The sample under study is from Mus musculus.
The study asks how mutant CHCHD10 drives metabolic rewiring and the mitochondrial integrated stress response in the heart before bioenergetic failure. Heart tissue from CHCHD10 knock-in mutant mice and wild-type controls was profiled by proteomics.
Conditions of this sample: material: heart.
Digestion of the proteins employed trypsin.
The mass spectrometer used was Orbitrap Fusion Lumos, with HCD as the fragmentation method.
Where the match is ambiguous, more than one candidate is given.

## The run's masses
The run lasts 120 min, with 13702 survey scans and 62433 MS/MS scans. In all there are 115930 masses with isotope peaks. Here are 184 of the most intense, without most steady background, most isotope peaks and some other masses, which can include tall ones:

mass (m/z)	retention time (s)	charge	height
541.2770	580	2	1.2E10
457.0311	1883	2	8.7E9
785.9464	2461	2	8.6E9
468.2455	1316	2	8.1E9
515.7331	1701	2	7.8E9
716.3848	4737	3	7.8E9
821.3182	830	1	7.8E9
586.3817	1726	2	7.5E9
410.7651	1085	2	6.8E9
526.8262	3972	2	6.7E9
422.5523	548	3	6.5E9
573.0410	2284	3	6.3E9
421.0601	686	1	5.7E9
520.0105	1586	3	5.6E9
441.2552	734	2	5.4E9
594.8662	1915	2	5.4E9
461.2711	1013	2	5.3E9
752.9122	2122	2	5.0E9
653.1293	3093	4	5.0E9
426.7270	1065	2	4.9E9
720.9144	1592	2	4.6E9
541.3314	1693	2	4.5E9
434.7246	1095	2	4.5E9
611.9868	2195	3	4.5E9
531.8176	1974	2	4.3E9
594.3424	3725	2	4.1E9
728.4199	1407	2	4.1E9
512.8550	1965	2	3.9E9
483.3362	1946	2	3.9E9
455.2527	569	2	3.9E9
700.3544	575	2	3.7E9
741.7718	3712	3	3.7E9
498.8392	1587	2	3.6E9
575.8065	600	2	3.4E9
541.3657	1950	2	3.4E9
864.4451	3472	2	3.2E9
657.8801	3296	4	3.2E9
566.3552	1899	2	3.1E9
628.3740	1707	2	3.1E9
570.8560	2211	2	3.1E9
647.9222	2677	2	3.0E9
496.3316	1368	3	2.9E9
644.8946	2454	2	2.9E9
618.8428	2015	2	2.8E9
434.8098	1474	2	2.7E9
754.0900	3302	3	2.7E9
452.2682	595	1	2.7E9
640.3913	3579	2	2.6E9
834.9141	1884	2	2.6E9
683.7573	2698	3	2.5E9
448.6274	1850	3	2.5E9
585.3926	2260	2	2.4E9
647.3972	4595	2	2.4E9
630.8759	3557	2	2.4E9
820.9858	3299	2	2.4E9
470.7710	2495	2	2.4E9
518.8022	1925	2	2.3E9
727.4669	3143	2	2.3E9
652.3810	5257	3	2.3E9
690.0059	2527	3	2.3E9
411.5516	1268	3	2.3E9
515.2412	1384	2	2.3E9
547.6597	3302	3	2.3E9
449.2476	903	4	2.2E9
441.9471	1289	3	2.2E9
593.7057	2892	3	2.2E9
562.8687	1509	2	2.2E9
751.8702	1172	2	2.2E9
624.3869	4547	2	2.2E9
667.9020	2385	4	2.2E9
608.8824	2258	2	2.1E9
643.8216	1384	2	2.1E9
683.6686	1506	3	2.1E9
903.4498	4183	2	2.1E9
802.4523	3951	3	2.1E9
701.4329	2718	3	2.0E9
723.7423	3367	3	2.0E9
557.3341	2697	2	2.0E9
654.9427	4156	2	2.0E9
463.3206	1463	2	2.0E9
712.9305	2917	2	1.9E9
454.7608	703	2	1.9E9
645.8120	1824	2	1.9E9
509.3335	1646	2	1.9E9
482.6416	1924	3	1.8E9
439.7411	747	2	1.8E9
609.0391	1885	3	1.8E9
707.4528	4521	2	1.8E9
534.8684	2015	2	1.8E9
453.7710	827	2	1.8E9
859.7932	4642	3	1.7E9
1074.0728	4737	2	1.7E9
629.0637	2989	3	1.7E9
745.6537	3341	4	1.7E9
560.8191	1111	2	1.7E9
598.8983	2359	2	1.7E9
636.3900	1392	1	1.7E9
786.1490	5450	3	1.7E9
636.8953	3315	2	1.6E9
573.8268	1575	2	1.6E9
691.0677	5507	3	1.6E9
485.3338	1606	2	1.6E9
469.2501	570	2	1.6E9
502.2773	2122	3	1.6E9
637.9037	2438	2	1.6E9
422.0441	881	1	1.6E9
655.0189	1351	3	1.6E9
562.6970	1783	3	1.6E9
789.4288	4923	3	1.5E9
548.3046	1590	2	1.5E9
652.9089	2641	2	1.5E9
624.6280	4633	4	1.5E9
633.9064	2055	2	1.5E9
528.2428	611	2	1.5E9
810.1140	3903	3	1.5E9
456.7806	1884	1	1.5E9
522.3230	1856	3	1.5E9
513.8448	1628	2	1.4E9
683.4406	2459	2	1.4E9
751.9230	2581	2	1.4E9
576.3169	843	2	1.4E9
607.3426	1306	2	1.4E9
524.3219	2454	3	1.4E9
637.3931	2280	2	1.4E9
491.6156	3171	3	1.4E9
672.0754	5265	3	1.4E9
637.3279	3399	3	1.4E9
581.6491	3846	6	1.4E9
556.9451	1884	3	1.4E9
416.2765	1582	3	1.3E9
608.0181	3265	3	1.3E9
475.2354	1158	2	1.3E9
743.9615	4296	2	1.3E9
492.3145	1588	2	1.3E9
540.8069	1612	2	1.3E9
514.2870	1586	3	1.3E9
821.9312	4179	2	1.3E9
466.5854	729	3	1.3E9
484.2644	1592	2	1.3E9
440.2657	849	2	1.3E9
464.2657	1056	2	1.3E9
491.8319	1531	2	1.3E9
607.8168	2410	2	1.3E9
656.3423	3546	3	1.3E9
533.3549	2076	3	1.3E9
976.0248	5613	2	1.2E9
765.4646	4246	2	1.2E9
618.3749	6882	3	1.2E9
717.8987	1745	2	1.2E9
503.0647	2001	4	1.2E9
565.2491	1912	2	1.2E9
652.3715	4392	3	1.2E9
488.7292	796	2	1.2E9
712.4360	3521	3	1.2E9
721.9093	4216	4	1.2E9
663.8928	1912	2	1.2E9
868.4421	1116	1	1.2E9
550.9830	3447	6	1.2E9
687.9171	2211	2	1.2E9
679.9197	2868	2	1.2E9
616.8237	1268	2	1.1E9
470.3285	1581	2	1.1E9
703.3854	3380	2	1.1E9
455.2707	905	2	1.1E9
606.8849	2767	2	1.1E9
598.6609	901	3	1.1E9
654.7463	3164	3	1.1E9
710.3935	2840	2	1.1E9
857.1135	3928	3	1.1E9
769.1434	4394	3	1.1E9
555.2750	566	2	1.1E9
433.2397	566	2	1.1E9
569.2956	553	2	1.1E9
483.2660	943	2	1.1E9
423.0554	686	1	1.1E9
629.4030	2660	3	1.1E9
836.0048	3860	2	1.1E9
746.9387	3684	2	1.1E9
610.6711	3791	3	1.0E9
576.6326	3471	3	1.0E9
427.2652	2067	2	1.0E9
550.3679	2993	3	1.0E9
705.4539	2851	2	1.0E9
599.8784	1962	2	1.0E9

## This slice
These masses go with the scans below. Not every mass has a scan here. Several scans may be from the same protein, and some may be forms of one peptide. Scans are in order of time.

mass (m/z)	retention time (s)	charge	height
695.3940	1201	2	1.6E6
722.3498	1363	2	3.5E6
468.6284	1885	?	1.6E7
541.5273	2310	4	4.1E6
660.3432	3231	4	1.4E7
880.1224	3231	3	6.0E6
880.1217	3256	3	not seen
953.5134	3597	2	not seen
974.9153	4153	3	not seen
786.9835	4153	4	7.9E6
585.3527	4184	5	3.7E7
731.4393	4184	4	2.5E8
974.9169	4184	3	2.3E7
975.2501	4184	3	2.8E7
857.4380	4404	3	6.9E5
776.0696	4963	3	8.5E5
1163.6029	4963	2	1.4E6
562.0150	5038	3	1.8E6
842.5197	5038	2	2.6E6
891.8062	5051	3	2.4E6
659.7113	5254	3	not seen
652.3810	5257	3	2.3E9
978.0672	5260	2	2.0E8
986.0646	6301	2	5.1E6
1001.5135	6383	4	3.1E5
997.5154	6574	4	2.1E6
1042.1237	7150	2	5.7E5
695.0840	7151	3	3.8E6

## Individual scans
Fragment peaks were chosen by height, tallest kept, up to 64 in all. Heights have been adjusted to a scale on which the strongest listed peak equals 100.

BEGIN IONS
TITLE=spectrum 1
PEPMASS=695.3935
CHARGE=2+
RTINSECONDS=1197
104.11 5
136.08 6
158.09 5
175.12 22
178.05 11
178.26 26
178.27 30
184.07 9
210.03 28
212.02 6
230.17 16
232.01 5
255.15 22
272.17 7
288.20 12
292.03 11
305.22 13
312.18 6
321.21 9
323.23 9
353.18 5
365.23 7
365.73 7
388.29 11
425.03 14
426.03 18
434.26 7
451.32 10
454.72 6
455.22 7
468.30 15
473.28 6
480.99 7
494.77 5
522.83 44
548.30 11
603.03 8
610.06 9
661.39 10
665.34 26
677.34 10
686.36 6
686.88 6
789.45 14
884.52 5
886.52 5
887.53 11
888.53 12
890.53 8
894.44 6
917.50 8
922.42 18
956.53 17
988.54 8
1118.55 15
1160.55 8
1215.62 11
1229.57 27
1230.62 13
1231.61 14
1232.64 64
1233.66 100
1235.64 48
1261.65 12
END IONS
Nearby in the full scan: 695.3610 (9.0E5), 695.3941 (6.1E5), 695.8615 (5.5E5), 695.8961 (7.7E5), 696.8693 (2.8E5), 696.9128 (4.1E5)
Identified fragments:
175.12 y1
473.28 y4
956.53 y8
434.26 b1
548.30 b2
661.39 b3
789.45 b4
917.50 b5
988.54 b6
158.09 y1-NH3
686.88 precursor-NH3++
305.22 tag ion
Leading candidate: [+304.2071]-ENLQQAQVR (0.90)
Protein: Immunity-related GTPase family M protein 3 (Igtp, Q9DCE9)

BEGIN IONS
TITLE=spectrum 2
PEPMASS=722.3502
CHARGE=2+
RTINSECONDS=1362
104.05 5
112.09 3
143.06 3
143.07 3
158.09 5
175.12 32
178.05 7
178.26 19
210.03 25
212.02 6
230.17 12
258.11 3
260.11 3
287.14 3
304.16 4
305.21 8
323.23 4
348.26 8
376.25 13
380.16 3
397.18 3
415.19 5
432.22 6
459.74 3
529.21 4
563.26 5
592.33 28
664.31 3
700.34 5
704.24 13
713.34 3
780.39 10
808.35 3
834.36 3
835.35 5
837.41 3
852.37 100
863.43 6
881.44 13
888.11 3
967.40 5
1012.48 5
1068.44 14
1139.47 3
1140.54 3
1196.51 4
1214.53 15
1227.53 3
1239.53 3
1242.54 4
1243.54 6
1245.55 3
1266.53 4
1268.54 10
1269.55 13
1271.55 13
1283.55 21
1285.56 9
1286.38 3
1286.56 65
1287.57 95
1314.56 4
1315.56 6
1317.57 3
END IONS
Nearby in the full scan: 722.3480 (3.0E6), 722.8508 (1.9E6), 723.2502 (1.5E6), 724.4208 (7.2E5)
Identified fragments:
175.12 y1
304.16 y2
432.22 y3
563.26 y4
664.31 y5
852.37 y7
967.40 y8
1068.44 y9
376.25 b1
592.33 b3
780.39 b5
881.44 b6
1012.48 b7
1140.54 b8
158.09 y1-NH3
287.14 y2-NH3
415.19 y3-NH3
834.36 y7-H2O
835.35 y7-NH3
863.43 b6-H2O
348.26 a1
713.34 precursor-H2O++
258.11 QE internal
260.11 MQ internal
104.05 imm(M)
112.09 imm(R-NH3)
305.21 tag ion
Leading candidate: [+304.2071]-ATDMGTMQER (0.99)
Protein: ATP synthase F(1) complex catalytic subunit beta, mitochondrial (Atp5f1b, P56480)

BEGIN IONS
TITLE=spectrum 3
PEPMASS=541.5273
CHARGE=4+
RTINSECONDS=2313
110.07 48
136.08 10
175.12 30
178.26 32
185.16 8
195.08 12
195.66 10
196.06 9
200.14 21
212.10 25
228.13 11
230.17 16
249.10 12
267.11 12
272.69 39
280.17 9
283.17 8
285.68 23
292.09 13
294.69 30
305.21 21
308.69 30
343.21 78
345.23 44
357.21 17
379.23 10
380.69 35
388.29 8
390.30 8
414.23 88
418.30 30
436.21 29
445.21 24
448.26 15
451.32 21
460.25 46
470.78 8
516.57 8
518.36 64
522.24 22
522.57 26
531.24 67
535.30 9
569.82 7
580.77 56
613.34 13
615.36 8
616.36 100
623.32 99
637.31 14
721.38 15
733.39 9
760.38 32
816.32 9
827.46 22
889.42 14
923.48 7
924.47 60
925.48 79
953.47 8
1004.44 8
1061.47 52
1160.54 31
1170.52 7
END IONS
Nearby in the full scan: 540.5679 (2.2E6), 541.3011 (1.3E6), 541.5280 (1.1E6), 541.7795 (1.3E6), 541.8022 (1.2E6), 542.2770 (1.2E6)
Identified fragments:
175.12 y1
345.23 y3
460.25 y4
623.32 y5
760.38 y6
380.69 y6++
889.42 y7
445.21 y7++
418.30 b1
436.21 y7-H2O++
616.36 b3-CH4SO
827.46 b5-CH4SO
390.30 a1
110.07 imm(H)
136.08 imm(Y)
305.21 tag ion
Leading candidate: [+304.2071]-IM[+15.9949]DPNIVGNEHYDVAR (0.90)
Protein: ATP synthase F(1) complex catalytic subunit beta, mitochondrial (Atp5f1b, P56480)

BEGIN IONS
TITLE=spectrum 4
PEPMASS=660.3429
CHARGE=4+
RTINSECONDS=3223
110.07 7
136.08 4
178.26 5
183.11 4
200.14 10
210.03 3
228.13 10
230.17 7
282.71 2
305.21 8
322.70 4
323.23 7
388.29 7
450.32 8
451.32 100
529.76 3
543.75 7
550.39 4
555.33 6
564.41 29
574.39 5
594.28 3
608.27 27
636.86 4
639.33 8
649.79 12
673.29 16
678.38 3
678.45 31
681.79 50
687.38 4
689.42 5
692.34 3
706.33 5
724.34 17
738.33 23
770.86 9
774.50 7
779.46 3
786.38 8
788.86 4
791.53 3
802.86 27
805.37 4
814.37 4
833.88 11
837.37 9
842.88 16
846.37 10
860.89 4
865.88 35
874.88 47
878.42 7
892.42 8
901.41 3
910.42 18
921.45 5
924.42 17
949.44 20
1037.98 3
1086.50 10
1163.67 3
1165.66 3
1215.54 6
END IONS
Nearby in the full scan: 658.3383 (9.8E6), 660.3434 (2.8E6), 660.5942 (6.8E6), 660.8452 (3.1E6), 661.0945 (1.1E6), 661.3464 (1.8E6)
Identified fragments:
451.32 y1
564.41 y2
282.71 y2++
678.45 y3
791.53 y4
673.29 b6
786.38 b7
949.44 b8
1086.50 b9
543.75 b9++
1215.54 b10
608.27 b10++
681.79 b11++
738.33 b12++
802.86 b13++
846.37 b14++
874.88 b15++
924.42 b16++
1037.98 b18++
774.50 y4-NH3
837.37 b14-H2O++
865.88 b15-H2O++
921.45 a8
200.14 IN-CO internal
228.13 IN internal
110.07 imm(H)
136.08 imm(Y)
305.21 tag ion
Leading candidate: TREGNDLYHEM[+15.9949]IESGVINLK[+304.2071] (0.99)
Protein: ATP synthase F(1) complex catalytic subunit beta, mitochondrial (Atp5f1b, P56480)

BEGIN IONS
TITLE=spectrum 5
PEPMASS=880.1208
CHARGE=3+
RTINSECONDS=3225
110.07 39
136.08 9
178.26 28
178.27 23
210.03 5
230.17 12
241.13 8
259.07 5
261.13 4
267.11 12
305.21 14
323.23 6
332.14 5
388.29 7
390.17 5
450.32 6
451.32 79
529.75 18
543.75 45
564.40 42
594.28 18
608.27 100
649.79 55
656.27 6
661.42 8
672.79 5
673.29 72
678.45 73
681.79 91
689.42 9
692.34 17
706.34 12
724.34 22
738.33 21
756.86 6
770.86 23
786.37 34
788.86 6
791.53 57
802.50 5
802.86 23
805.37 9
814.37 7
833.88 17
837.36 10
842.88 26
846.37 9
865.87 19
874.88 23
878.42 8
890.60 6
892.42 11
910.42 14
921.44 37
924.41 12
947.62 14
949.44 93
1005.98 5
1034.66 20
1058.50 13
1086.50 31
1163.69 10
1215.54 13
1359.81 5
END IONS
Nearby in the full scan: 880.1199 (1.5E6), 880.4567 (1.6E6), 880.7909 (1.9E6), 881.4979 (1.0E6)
The same neutral mass as scan 4, in a different charge state and at about the same time. The peaks in common include that scan's b13++, b14++, b15++, b16++, y1, y2, y3 and y4.
Identified fragments:
451.32 y1
564.40 y2
678.45 y3
791.53 y4
890.60 y5
947.62 y6
1034.66 y7
1163.69 y8
673.29 b6
786.37 b7
949.44 b8
1086.50 b9
543.75 b9++
1215.54 b10
608.27 b10++
681.79 b11++
738.33 b12++
802.86 b13++
846.37 b14++
874.88 b15++
924.41 b16++
661.42 y3-NH3
1359.81 y10-CH4SO
241.13 b2-NH3
656.27 b6-NH3
672.79 b11-H2O++
837.36 b14-H2O++
865.87 b15-H2O++
921.44 a8
1058.50 a9
261.13 M[+15.9949]I internal
267.11 HE internal
390.17 EM[+15.9949]I internal
110.07 imm(H)
136.08 imm(Y)
305.21 tag ion
Leading candidate: TREGNDLYHEM[+15.9949]IESGVINLK[+304.2071] (0.99)
Protein: ATP synthase F(1) complex catalytic subunit beta, mitochondrial (Atp5f1b, P56480)

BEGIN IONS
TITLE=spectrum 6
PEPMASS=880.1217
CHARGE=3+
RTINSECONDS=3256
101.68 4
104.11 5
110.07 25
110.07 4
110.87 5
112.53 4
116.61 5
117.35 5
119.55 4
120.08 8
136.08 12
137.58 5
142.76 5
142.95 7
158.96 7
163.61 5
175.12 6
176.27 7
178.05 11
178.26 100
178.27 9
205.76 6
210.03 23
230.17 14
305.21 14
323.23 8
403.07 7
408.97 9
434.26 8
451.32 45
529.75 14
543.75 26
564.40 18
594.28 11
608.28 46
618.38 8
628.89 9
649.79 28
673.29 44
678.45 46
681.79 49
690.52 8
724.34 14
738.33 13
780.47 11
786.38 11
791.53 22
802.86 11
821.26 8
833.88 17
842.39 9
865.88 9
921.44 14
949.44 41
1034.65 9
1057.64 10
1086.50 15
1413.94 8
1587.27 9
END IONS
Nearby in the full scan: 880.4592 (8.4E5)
Same neutral mass as scan 4, in a different charge state. Recurring here: that scan's b10++, b11++, b12++, b13++, y1, y2, y3 and y4.
Identified fragments:
451.32 y1
564.40 y2
678.45 y3
791.53 y4
1034.65 y7
673.29 b6
786.38 b7
949.44 b8
1086.50 b9
543.75 b9++
608.28 b10++
681.79 b11++
738.33 b12++
802.86 b13++
865.88 b15-H2O++
921.44 a8
110.07 imm(H)
136.08 imm(Y)
305.21 tag ion
Leading candidate: TREGNDLYHEM[+15.9949]IESGVINLK[+304.2071] (0.99)
Protein: ATP synthase F(1) complex catalytic subunit beta, mitochondrial (Atp5f1b, P56480)

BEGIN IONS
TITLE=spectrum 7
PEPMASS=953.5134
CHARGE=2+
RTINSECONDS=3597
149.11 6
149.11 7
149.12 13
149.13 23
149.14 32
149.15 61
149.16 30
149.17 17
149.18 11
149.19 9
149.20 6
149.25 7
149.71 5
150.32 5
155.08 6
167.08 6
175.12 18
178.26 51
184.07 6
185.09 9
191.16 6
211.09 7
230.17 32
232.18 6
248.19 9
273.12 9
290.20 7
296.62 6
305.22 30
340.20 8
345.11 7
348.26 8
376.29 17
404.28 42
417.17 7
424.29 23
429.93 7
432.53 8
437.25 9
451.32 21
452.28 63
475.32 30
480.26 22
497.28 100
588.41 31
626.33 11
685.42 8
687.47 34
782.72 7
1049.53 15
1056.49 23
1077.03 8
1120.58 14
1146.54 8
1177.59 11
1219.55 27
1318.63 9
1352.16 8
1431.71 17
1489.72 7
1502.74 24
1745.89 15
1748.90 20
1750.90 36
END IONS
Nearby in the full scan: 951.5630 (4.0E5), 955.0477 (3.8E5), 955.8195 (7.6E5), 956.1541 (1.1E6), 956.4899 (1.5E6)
Identified fragments:
175.12 y1
497.28 y5
626.33 y6
1056.49 y10
1219.55 y11
1318.63 y12
1431.71 y13
1502.74 y14
404.28 b1
475.32 b2
588.41 b3
687.47 b4
480.26 y5-NH3
376.29 a1
305.22 tag ion
Leading candidate: [+304.2071]-VALVYGQMNEPPGAR (0.99)
Protein: ATP synthase F(1) complex catalytic subunit beta, mitochondrial (Atp5f1b, P56480)

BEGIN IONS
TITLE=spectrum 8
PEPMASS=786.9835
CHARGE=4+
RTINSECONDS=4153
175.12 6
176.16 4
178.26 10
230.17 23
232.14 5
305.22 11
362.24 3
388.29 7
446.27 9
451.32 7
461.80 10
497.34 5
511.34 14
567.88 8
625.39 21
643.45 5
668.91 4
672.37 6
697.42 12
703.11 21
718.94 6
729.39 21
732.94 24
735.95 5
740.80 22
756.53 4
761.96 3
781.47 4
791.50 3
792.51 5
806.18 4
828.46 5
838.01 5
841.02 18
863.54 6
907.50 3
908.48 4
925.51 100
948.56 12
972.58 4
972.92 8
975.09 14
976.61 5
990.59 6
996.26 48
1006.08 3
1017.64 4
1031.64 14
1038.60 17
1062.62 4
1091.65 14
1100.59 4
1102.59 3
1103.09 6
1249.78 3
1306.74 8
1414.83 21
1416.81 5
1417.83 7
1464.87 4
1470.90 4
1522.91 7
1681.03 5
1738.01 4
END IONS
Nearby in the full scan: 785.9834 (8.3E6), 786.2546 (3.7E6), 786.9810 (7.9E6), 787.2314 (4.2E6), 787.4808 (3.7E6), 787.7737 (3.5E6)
Identified fragments:
175.12 y1
232.14 y2
446.27 y4
672.37 y6
729.39 y7
828.46 y8
925.51 y9
1038.60 y10
1470.90 y11
735.95 y11++
1681.03 y13
841.02 y13++
948.56 y16++
1006.08 y17++
1062.62 y18++
362.24 b1
461.80 b3++
511.34 b4++
567.88 b5++
1249.78 b6
625.39 b6++
668.91 b7++
697.42 b8++
1464.87 b9
732.94 b9++
781.47 b10++
838.01 b11++
703.11 b12+++
740.80 b13+++
806.18 b15+++
907.50 y9-H2O
908.48 y9-NH3
643.45 PIK[+304.2071] internal
756.53 PIK[+304.2071]I internal
305.22 tag ion
Leading candidate: [+304.2071]-GQK[+304.2071]VLDSGAPIK[+304.2071]IPVGPETLGR (0.99)
Protein: ATP synthase F(1) complex catalytic subunit beta, mitochondrial (Atp5f1b, P56480)

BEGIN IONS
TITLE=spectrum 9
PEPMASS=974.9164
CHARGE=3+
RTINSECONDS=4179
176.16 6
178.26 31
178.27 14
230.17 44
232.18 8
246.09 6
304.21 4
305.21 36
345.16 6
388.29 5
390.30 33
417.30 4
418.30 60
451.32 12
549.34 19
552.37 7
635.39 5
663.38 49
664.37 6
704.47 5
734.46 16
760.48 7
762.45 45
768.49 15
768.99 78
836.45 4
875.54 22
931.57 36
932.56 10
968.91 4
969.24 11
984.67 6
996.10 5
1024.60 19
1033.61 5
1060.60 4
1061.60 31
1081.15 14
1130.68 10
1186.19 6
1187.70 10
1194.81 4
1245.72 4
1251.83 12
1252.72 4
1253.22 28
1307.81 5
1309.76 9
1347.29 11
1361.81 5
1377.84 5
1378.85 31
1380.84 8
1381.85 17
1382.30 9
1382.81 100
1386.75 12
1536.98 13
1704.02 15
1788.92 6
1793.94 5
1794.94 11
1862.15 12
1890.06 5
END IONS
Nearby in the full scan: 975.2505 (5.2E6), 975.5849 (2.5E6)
Identified fragments:
451.32 y1
552.37 y2
984.67 y3
1194.81 y5
1251.83 y6
704.47 y7++
1536.98 y8
768.99 y8++
1862.15 y11
931.57 y11++
996.10 y12++
1024.60 y13++
1081.15 y14++
1130.68 y15++
1187.70 y16++
1253.22 y17++
418.30 b1
549.34 b2
663.38 b3
762.45 b4
875.54 b5
932.56 b6
1061.60 b7
1386.75 b10
836.45 b12++
1186.19 b16++
760.48 y8-NH3++
390.30 a1
635.39 a3
734.46 a4
968.91 precursor-H2O+++
969.24 precursor-NH3+++
246.09 MN internal
345.16 MNV internal
305.21 tag ion
Leading candidate: [+304.2071]-IMNVIGEPIDERGPIK[+304.2071]TK[+304.2071] (0.99)
Protein: ATP synthase F(1) complex catalytic subunit beta, mitochondrial (Atp5f1b, P56480)

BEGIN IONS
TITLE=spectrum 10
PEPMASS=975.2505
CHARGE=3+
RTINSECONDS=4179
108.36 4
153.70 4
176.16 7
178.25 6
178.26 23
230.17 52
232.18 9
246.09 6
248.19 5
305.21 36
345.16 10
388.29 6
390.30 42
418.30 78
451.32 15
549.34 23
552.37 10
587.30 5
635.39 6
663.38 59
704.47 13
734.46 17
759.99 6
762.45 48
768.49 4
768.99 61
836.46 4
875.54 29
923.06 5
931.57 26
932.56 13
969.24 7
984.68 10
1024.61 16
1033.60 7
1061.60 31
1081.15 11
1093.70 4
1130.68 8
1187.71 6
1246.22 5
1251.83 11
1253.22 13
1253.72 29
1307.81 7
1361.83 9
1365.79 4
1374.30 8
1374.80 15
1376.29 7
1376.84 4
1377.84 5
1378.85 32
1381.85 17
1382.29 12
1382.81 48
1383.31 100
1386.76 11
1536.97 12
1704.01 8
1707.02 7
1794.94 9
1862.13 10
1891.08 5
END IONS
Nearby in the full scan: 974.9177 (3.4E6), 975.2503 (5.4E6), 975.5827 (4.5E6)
Identified fragments:
451.32 y1
552.37 y2
984.68 y3
1251.83 y6
704.47 y7++
1536.97 y8
768.99 y8++
1862.13 y11
931.57 y11++
1024.61 y13++
1081.15 y14++
1130.68 y15++
1187.71 y16++
1253.22 y17++
418.30 b1
549.34 b2
663.38 b3
762.45 b4
875.54 b5
932.56 b6
1061.60 b7
1386.76 b10
836.46 b12++
759.99 y8-H2O++
923.06 y11-NH3++
1253.72 b9-H2O
390.30 a1
635.39 a3
734.46 a4
1033.60 a7
969.24 precursor-NH3+++
246.09 MN internal
345.16 MNV internal
305.21 tag ion
Leading candidate: [+304.2071]-IMNVIGEPIDERGPIK[+304.2071]TK[+304.2071] isolated at M+1 (0.99)
Protein: ATP synthase F(1) complex catalytic subunit beta, mitochondrial (Atp5f1b, P56480)

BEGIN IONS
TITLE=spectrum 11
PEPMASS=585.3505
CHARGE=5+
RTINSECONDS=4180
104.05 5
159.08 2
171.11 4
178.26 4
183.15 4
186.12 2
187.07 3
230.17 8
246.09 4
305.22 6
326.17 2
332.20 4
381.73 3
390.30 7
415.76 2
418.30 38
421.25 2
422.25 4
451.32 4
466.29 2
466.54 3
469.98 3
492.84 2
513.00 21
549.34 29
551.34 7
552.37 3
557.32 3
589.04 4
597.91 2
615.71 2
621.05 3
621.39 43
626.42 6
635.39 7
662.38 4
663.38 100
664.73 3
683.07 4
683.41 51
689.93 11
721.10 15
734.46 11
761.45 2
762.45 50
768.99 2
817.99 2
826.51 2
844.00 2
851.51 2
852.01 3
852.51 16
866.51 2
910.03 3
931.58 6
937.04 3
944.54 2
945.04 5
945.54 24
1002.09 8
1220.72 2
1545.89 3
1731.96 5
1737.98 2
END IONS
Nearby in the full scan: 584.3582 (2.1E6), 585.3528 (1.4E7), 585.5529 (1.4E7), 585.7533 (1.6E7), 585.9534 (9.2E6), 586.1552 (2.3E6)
The same neutral mass as scan 9, in a different charge state and at about the same time. The peaks in common include scan 9's b1, b2, b3, b4, y1, y2, y8++ and y11++.
Identified fragments:
451.32 y1
552.37 y2
492.84 y3++
597.91 y5++
626.42 y6++
469.98 y7+++
768.99 y8++
513.00 y8+++
826.51 y9++
551.34 y9+++
589.04 y10+++
931.58 y11++
621.39 y11+++
683.41 y13+++
721.10 y14+++
418.30 b1
549.34 b2
663.38 b3
762.45 b4
817.99 y9-NH3++
390.30 a1
635.39 a3
734.46 a4
159.08 GE-CO internal
171.11 IG internal
187.07 GE internal
246.09 MN internal
326.17 PID internal
104.05 imm(M)
305.22 tag ion
Leading candidate: [+304.2071]-IMNVIGEPIDERGPIK[+304.2071]TK[+304.2071] (0.99)
Protein: ATP synthase F(1) complex catalytic subunit beta, mitochondrial (Atp5f1b, P56480)

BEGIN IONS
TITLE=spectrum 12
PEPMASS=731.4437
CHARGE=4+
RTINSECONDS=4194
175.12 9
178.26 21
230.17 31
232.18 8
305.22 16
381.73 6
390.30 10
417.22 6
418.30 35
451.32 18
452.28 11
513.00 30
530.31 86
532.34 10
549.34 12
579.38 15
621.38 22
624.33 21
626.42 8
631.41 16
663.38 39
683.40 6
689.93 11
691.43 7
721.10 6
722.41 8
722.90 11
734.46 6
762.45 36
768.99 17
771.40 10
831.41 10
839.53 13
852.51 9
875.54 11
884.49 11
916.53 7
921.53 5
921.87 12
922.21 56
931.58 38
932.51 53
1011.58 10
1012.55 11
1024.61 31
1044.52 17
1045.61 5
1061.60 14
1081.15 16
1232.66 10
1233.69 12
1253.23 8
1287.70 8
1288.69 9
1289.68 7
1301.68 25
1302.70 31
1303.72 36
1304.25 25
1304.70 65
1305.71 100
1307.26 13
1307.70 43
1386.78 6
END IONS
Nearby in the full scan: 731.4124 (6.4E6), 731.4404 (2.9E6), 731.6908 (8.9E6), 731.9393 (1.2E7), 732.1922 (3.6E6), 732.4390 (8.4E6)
The same neutral mass as scan 9, in a different charge state and at about the same time. Recurring here: that scan's b7, b10, y1, y8++, y11++, y13++, y14++ and y17++.
Identified fragments:
451.32 y1
626.42 y6++
768.99 y8++
513.00 y8+++
931.58 y11++
621.38 y11+++
1024.61 y13++
683.40 y13+++
1081.15 y14++
721.10 y14+++
1253.23 y17++
418.30 b1
549.34 b2
663.38 b3
762.45 b4
875.54 b5
1061.60 b7
1386.78 b10
390.30 a1
734.46 a4
305.22 tag ion
Leading candidate: [+304.2071]-IMNVIGEPIDERGPIK[+304.2071]TK[+304.2071] (0.90)
Protein: ATP synthase F(1) complex catalytic subunit beta, mitochondrial (Atp5f1b, P56480)
Apparently also in the isolation window: [+304.2071]-FGDFIQK[+304.2071]/2 at m/z 731.94, with y2 579.38, b3 624.33, b4 771.40, y4 839.53, b5 884.49, y6 1011.58, b6 1012.55

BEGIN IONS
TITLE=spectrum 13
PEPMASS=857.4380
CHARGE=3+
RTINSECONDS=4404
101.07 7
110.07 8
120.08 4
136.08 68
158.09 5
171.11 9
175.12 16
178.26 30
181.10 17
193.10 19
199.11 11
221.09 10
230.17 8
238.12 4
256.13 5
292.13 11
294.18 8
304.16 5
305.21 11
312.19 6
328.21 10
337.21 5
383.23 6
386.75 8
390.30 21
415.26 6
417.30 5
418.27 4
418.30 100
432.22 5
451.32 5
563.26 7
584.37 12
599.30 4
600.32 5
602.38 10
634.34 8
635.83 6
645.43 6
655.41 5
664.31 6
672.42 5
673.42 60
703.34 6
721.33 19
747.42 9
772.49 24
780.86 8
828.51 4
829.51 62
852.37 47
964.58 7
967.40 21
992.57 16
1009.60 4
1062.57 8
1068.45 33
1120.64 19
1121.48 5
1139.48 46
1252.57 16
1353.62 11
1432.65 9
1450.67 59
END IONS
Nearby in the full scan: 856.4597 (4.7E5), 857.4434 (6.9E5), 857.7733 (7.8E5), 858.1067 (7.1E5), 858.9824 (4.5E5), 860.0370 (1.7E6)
Relative to scan 2, the neutral mass is about 1126.61 Da heavier. Shared peaks include scan 2's y1, y2, y3, y4, y5, y7, y8 and y9.
Identified fragments:
175.12 y1
304.16 y2
432.22 y3
563.26 y4
664.31 y5
721.33 y6
852.37 y7
967.40 y8
1068.45 y9
1139.48 y10
1252.57 y11
1353.62 y12
1450.67 y13
418.30 b1
602.38 b3
673.42 b4
772.49 b5
829.51 b6
992.57 b7
1120.64 b8
158.09 y1-NH3
1121.48 y10-H2O
1432.65 y13-H2O
780.86 y14-H2O++
584.37 b3-H2O
655.41 b4-H2O
390.30 a1
645.43 a4
964.58 a7
171.11 AV internal
181.10 PT-H2O internal
193.10 GY-CO internal
199.11 PT internal
221.09 GY internal
238.12 PSA-H2O internal
256.13 PSA internal
292.13 YQ internal
294.18 PTL-H2O internal
312.19 PTL internal
383.23 PTLA internal
599.30 PTLATD internal
101.07 imm(Q)
136.08 imm(Y)
305.21 tag ion
Leading candidate: [+304.2071]-IPSAVGYQPTLATDMGTMQER (0.99)
Protein: ATP synthase F(1) complex catalytic subunit beta, mitochondrial (Atp5f1b, P56480)

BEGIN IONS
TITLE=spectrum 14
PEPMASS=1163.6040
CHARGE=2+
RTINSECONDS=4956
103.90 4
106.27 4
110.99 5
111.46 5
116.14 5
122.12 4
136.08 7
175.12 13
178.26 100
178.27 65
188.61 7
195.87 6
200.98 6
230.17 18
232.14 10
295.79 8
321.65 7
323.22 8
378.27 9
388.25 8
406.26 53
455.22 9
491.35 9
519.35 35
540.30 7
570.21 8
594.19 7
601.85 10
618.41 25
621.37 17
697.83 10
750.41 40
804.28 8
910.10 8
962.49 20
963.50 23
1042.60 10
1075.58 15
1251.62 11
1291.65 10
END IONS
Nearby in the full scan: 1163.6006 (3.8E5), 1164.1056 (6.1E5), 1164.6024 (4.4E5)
Identified fragments:
175.12 y1
232.14 y2
621.37 y5
750.41 y6
962.49 y8
1075.58 y9
1291.65 y11
406.26 b1
519.35 b2
618.41 b3
1251.62 b8
378.27 a1
491.35 a2
455.22 ELPD internal
136.08 imm(Y)
963.50 y8 iso1
Leading candidate: [+304.2071]-TIVC[+57.0215]QESELPDELLYGR (0.99)
Protein: LanC-like protein 2 (Lancl2, Q9JJK2)

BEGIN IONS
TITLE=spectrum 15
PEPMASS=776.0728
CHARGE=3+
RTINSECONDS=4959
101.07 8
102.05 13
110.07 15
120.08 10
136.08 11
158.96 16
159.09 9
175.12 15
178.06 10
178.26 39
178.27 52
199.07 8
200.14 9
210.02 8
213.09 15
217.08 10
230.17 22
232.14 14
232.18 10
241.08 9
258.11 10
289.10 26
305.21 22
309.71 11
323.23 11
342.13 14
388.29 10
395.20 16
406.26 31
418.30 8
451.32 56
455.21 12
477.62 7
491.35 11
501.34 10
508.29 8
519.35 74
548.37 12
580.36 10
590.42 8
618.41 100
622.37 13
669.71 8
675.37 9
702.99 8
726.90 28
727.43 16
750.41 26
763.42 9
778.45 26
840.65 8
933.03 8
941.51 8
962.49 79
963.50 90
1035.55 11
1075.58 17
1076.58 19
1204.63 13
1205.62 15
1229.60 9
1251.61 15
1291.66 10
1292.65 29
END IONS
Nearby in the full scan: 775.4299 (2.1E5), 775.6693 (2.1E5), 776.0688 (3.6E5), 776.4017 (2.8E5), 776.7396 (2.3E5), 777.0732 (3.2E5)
The same neutral mass as scan 14, at another charge and at about the same time. The peaks in common include scan 14's b3, b8, y1, y2, y6, y8, y9 and y11.
Identified fragments:
175.12 y1
232.14 y2
395.20 y3
508.29 y4
750.41 y6
962.49 y8
1075.58 y9
1204.63 y10
1291.66 y11
406.26 b1
519.35 b2
618.41 b3
778.45 b4
1035.55 b6
1251.61 b8
501.34 b2-H2O
491.35 a2
590.42 a3
342.13 PDE internal
455.21 ELPD internal
101.07 imm(Q)
102.05 imm(E)
136.08 imm(Y)
305.21 tag ion
963.50 y8 iso1
1076.58 y9 iso1
Leading candidate: [+304.2071]-TIVC[+57.0215]QESELPDELLYGR (0.99)
Protein: LanC-like protein 2 (Lancl2, Q9JJK2)

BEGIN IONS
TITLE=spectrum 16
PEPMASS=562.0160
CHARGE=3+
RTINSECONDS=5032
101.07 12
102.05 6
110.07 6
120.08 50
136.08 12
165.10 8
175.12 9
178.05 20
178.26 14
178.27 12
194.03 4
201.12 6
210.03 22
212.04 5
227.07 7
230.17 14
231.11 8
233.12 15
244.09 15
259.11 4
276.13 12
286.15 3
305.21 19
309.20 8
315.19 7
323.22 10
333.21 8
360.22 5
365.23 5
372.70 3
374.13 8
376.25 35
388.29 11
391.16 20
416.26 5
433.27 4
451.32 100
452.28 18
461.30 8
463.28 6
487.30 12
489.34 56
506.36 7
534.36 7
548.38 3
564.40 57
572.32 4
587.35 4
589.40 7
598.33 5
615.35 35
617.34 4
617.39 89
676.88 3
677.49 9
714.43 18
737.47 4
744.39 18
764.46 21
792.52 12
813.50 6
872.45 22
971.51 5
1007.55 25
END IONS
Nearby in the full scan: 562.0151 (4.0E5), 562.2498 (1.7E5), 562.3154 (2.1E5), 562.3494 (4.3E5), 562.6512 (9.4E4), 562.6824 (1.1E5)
Identified fragments:
451.32 y1
564.40 y2
677.49 y3
792.52 y4
376.25 b1
489.34 b2
617.39 b3
764.46 b4
1007.55 b6
589.40 a3
244.09 QD internal
276.13 QF internal
391.16 FQD internal
101.07 imm(Q)
120.08 imm(F)
305.21 tag ion
Leading candidate: [+304.2071]-ALQFQDLIK[+304.2071] (0.99)
Protein: Immunity-related GTPase family M protein 3 (Igtp, Q9DCE9)
Apparently also in the isolation window: [+304.2071]-FYEQVVQAIQR/3 at m/z 562.32, with y1 175.12, y3 416.26, y4 487.30, y6 714.43, b3 744.39, y7 813.50, b4 872.45, b5 971.51

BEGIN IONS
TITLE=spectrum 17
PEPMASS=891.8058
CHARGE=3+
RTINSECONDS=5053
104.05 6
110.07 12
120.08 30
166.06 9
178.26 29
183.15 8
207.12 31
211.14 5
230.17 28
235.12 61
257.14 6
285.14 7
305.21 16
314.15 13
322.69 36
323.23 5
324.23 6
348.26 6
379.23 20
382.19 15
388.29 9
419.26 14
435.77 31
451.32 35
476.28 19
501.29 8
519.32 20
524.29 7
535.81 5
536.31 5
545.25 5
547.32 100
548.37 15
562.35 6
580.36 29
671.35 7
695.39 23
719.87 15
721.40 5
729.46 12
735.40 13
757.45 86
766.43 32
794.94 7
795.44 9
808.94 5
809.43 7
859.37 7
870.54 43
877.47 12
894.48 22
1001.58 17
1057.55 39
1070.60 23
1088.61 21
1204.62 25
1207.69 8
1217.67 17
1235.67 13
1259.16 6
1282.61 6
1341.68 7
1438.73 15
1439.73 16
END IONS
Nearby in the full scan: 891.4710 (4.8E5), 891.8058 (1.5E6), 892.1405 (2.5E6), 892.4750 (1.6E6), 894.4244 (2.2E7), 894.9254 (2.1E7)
Identified fragments:
451.32 y1
580.36 y2
695.39 y3
766.43 y4
894.48 y5
1057.55 y6
1204.62 y7
1341.68 y8
671.35 y8++
1438.73 y9
719.87 y9++
419.26 b1
476.28 b2
547.32 b3
757.45 b5
870.54 b6
1001.58 b7
1088.61 b8
1235.67 b9
735.40 b11++
808.94 b12++
562.35 y2-H2O
877.47 y5-NH3
1070.60 b8-H2O
1217.67 b9-H2O
519.32 a3
729.46 a5
1207.69 a9
183.15 PI-CO internal
207.12 PH-CO internal
211.14 PI internal
235.12 PH internal
257.14 HF-CO internal
285.14 HF internal
324.23 PII internal
382.19 FPH internal
545.25 PHFY internal
104.05 imm(M)
110.07 imm(H)
120.08 imm(F)
305.21 tag ion
809.43 b12++ iso1
1439.73 y9 iso1
Leading candidate: [+304.2071]-NGAPIIMSFPHFYQADEK[+304.2071] (0.99)
Protein: Lysosome membrane protein 2 (Scarb2, O35114)

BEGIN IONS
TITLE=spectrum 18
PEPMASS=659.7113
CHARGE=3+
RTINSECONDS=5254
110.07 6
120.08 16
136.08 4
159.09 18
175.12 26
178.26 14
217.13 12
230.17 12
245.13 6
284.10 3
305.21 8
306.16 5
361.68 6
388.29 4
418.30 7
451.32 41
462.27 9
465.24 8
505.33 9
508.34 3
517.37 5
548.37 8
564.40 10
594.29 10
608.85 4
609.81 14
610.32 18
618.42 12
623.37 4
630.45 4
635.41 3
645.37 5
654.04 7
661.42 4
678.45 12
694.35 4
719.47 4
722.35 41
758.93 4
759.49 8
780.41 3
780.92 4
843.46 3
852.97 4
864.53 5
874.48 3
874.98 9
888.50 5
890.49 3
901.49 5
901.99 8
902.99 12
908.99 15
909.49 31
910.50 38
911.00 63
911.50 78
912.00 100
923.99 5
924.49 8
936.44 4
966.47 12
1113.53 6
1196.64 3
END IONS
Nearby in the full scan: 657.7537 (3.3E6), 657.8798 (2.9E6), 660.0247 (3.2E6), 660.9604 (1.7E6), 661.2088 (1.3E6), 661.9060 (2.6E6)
Identified fragments: -
Leading candidate: no reliable match

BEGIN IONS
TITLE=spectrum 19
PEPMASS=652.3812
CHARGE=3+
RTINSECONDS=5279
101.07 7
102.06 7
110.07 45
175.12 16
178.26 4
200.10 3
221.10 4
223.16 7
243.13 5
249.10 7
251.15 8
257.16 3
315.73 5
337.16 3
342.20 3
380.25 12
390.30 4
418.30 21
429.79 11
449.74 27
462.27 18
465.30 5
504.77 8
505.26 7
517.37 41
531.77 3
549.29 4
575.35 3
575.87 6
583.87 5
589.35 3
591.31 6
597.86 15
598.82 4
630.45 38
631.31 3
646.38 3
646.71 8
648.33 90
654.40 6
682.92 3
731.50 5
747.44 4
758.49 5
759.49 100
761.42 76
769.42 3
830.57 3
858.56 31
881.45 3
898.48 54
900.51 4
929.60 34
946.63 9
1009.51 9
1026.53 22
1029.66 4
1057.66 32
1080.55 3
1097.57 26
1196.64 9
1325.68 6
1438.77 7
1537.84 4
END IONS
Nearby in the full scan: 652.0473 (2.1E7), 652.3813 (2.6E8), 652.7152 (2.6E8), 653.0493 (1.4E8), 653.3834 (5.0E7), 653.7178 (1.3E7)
Identified fragments:
175.12 y1
462.27 y4
591.31 y5
648.33 y6
761.42 y7
898.48 y8
449.74 y8++
1026.53 y9
1097.57 y10
549.29 y10++
1196.64 y11
598.82 y11++
1325.68 y12
1438.77 y13
1537.84 y14
769.42 y14++
418.30 b1
517.37 b2
630.45 b3
759.49 b4
858.56 b5
929.60 b6
1057.66 b7
597.86 b8++
654.40 b9++
682.92 b10++
747.44 b11++
257.16 y2-NH3
631.31 y6-NH3
881.45 y8-NH3
1009.51 y9-NH3
504.77 y9-H2O++
505.26 y9-NH3++
1080.55 y10-NH3
589.35 b8-NH3++
390.30 a1
731.50 a4
830.57 a5
1029.66 a7
646.38 precursor-H2O+++
646.71 precursor-NH3+++
200.10 AQ internal
223.16 HL-CO internal
243.13 LE internal
251.15 HL internal
337.16 AQH internal
342.20 VLE internal
101.07 imm(Q)
102.06 imm(E)
110.07 imm(H)
Leading candidate: [+304.2071]-LVLEVAQHLGESTVR (0.99)
Protein: ATP synthase F(1) complex catalytic subunit beta, mitochondrial (Atp5f1b, P56480)

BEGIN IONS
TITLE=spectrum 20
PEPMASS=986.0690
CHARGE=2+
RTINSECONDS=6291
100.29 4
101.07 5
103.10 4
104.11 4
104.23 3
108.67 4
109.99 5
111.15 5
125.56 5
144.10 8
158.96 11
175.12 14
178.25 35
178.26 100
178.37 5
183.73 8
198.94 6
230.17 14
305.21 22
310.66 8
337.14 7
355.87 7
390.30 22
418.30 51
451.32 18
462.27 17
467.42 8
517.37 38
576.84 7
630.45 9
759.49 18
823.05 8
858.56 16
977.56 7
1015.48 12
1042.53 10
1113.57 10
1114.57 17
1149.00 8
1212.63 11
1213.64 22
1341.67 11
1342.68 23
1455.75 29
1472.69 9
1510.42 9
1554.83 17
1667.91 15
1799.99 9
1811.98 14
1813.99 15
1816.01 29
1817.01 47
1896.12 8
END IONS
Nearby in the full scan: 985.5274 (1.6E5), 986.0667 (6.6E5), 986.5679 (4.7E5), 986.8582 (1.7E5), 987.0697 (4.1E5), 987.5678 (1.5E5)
Against scan 19, the neutral mass is about 16.00 Da heavier. The peaks in common include scan 19's b1, b2, b3, b4, b5, y1 and y4. Moved by the same mass: that scan's y9 to 1042.53, y10 to 1113.57, y11 to 1212.63, y12 to 1341.67.
Identified fragments:
175.12 y1
462.27 y4
1042.53 y9
1113.57 y10
1212.63 y11
1341.67 y12
418.30 b1
517.37 b2
630.45 b3
759.49 b4
858.56 b5
390.30 a1
977.56 precursor-NH3++
101.07 imm(Q)
305.21 tag ion
Leading candidate: [+304.2071]-LVLEVAQH[+15.9949]LGESTVR (0.70) / another sequence or form (0.30)
Protein: ATP synthase F(1) complex catalytic subunit beta, mitochondrial (Atp5f1b, P56480), if the peptide is right

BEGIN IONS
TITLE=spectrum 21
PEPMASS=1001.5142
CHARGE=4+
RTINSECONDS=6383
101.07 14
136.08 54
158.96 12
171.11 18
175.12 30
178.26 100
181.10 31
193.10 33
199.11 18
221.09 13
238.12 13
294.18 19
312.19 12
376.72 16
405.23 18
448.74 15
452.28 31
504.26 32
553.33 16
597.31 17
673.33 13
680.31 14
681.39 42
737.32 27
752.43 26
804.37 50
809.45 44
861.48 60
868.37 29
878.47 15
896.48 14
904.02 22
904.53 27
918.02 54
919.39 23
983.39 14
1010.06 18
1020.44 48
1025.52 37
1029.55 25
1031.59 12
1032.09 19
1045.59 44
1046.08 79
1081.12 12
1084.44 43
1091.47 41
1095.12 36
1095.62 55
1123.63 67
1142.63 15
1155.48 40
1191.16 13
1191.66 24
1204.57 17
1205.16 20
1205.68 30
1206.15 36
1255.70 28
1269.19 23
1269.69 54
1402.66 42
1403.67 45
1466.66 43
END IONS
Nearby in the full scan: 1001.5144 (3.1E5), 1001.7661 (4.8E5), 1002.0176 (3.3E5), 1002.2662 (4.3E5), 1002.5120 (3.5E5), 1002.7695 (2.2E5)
Identified fragments:
175.12 y1
680.31 y5
737.32 y6
868.37 y7
983.39 y8
1084.44 y9
1155.48 y10
1466.66 y13
452.28 b1
553.33 b2
681.39 b3
752.43 b4
809.45 b5
896.48 b6
1025.52 b7
861.48 b14++
918.02 b15++
1010.06 b17++
1045.59 b18++
1095.12 b19++
1123.63 b20++
1205.16 b21++
1269.19 b22++
673.33 y6-CH4SO
804.37 y7-CH4SO
919.39 y8-CH4SO
1020.44 y9-CH4SO
1091.47 y10-CH4SO
1204.57 y11-CH4SO
1402.66 y13-CH4SO
878.47 b6-H2O
171.11 LG internal
181.10 PT-H2O internal
193.10 GY-CO internal
199.11 PT internal
221.09 GY internal
294.18 PTL-H2O internal
312.19 PTL internal
101.07 imm(Q)
136.08 imm(Y)
1046.08 b18++ iso1
1095.62 b19++ iso1
1269.69 b22++ iso1
1403.67 y13-CH4SO iso1
Leading candidate: [+304.2071]-FTQAGSEVSALLGRIPSAVGYQPTLATDMGTM[+15.9949]QER (0.95)
Protein: ATP synthase F(1) complex catalytic subunit beta, mitochondrial (Atp5f1b, P56480)

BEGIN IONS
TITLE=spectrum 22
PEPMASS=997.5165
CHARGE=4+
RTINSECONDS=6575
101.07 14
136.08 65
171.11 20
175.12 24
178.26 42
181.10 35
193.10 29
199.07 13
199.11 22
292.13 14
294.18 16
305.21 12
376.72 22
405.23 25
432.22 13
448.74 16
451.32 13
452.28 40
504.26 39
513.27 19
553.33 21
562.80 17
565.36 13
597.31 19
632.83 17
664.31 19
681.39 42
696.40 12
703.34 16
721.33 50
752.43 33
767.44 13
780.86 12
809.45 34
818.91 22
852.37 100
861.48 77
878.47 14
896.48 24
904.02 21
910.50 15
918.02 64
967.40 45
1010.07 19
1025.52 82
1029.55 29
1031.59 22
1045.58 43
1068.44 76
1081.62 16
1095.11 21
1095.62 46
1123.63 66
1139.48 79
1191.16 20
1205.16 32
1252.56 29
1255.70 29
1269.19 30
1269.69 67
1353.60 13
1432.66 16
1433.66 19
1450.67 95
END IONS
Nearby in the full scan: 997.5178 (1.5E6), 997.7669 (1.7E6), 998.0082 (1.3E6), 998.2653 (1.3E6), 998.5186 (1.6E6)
Relative to scan 21, this peptide measures about 15.99 Da lighter. Recurring here: scan 21's b15++, b17++, b18++, b19++, b20++, b21++, b22++ and y1. Moved by the same mass: that scan's y5 to 664.31, y6 to 721.33, y7 to 852.37, y8 to 967.40, y9 to 1068.44.
Identified fragments:
175.12 y1
432.22 y3
664.31 y5
721.33 y6
852.37 y7
967.40 y8
1068.44 y9
1139.48 y10
1252.56 y11
1450.67 y13
452.28 b1
553.33 b2
681.39 b3
752.43 b4
809.45 b5
896.48 b6
1025.52 b7
861.48 b14++
918.02 b15++
1010.07 b17++
1045.58 b18++
1095.11 b19++
1123.63 b20++
1205.16 b21++
1269.19 b22++
1432.66 y13-H2O
780.86 y14-H2O++
878.47 b6-H2O
171.11 LG internal
181.10 PT-H2O internal
199.11 PT internal
292.13 YQ internal
101.07 imm(Q)
136.08 imm(Y)
305.21 tag ion
1095.62 b19++ iso1
1269.69 b22++ iso1
1433.66 y13-H2O iso1
Leading candidate: [+304.2071]-FTQAGSEVSALLGRIPSAVGYQPTLATDMGTMQER (0.99)
Protein: ATP synthase F(1) complex catalytic subunit beta, mitochondrial (Atp5f1b, P56480)

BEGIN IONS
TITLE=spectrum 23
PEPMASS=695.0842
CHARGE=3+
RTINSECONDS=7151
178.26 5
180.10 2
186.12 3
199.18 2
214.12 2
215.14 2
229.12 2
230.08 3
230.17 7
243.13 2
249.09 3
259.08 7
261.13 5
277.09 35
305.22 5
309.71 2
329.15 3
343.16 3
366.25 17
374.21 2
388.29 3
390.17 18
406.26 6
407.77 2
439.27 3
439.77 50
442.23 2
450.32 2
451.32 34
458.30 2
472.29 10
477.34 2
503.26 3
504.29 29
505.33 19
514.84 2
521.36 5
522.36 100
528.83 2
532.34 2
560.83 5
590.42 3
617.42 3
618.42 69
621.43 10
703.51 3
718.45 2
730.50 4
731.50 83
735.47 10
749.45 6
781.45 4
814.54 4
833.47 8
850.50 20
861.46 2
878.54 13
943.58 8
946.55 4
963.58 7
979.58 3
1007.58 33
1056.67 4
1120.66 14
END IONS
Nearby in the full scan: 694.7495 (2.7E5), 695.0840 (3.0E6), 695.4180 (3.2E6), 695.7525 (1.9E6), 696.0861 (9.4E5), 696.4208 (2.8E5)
Identified fragments:
451.32 y1
522.36 y2
621.43 y3
735.47 y4
850.50 y5
963.58 y6
406.26 b1
505.33 b2
618.42 b3
731.50 b4
878.54 b5
1007.58 b6
1120.66 b7
718.45 y4-NH3
833.47 y5-NH3
946.55 y6-NH3
781.45 y11-NH3++
814.54 b5-CH4SO
943.58 b6-CH4SO
1056.67 b7-CH4SO
477.34 a2
590.42 a3
703.51 a4
979.58 a6
186.12 NV-CO internal
214.12 NV internal
215.14 EL-CO internal
229.12 IN[+0.9840] internal
230.08 N[+0.9840]N internal
243.13 EL internal
249.09 M[+15.9949]E-CO internal
259.08 M[+15.9949]E-H2O internal
261.13 IM[+15.9949] internal
277.09 M[+15.9949]E internal
329.15 N[+0.9840]NV internal
343.16 IN[+0.9840]N internal
374.21 LIM[+15.9949] internal
390.17 IM[+15.9949]E internal
442.23 IN[+0.9840]NV internal
503.26 LIM[+15.9949]E internal
305.22 tag ion
Leading candidate: [+304.2071]-TVLIM[+15.9949]ELIN[+0.9840]NVAK[+304.2071] (0.95)
Protein: ATP synthase F(1) complex catalytic subunit beta, mitochondrial (Atp5f1b, P56480)

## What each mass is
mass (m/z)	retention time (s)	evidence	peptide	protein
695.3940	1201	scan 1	[+304.2071]-ENLQQAQVR	Igtp
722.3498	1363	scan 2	[+304.2071]-ATDMGTMQER	Atp5f1b
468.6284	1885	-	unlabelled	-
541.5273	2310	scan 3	[+304.2071]-IM[+15.9949]DPNIVGNEHYDVAR	Atp5f1b
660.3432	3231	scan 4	TREGNDLYHEM[+15.9949]IESGVINLK[+304.2071]	Atp5f1b
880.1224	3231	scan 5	TREGNDLYHEM[+15.9949]IESGVINLK[+304.2071]	Atp5f1b
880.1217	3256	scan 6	TREGNDLYHEM[+15.9949]IESGVINLK[+304.2071]	Atp5f1b
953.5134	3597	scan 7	[+304.2071]-VALVYGQMNEPPGAR	Atp5f1b
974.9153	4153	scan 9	[+304.2071]-IMNVIGEPIDERGPIK[+304.2071]TK[+304.2071]	Atp5f1b
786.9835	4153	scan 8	[+304.2071]-GQK[+304.2071]VLDSGAPIK[+304.2071]IPVGPETLGR	Atp5f1b
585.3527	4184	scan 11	[+304.2071]-IMNVIGEPIDERGPIK[+304.2071]TK[+304.2071]	Atp5f1b
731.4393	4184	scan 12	[+304.2071]-IMNVIGEPIDERGPIK[+304.2071]TK[+304.2071]	Atp5f1b
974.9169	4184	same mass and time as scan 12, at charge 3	[+304.2071]-IMNVIGEPIDERGPIK[+304.2071]TK[+304.2071]	Atp5f1b
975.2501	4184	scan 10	[+304.2071]-IMNVIGEPIDERGPIK[+304.2071]TK[+304.2071] isolated at M+1	Atp5f1b
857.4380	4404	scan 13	[+304.2071]-IPSAVGYQPTLATDMGTMQER	Atp5f1b
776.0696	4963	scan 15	[+304.2071]-TIVC[+57.0215]QESELPDELLYGR	Lancl2
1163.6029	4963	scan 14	[+304.2071]-TIVC[+57.0215]QESELPDELLYGR	Lancl2
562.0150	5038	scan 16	[+304.2071]-ALQFQDLIK[+304.2071]	Igtp
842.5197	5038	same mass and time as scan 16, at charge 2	[+304.2071]-ALQFQDLIK[+304.2071]	Igtp
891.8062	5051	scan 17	[+304.2071]-NGAPIIMSFPHFYQADEK[+304.2071]	Scarb2
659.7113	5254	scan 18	unlabelled	-
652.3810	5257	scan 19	[+304.2071]-LVLEVAQHLGESTVR	Atp5f1b
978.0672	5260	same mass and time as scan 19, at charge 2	[+304.2071]-LVLEVAQHLGESTVR	Atp5f1b
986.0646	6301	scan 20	[+304.2071]-LVLEVAQH[+15.9949]LGESTVR (uncertain)	Atp5f1b, if the peptide is right
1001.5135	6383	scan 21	[+304.2071]-FTQAGSEVSALLGRIPSAVGYQPTLATDMGTM[+15.9949]QER	Atp5f1b
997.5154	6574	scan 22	[+304.2071]-FTQAGSEVSALLGRIPSAVGYQPTLATDMGTMQER	Atp5f1b
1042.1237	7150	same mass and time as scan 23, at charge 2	[+304.2071]-TVLIM[+15.9949]ELIN[+0.9840]NVAK[+304.2071]	Atp5f1b
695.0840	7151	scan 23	[+304.2071]-TVLIM[+15.9949]ELIN[+0.9840]NVAK[+304.2071]	Atp5f1b

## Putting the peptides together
- Scans 1 and 16: 2 peptides of Immunity-related GTPase family M protein 3 (Igtp, Q9DCE9). These scans cover residues 225-233 and 345-353 of its 423 residues.
- Scans 2, 3, 4, 5, 6, 7, 8, 9, 10, 11, 12, 13, 19, 21, 22 and 23: 10 peptides of ATP synthase F(1) complex catalytic subunit beta, mitochondrial (Atp5f1b, P56480). These scans cover residues 95-109, 122-161, 213-225, 240-259, 265-279, 311-345 and 407-422 of its 529 residues. Scan 20 may belong here too.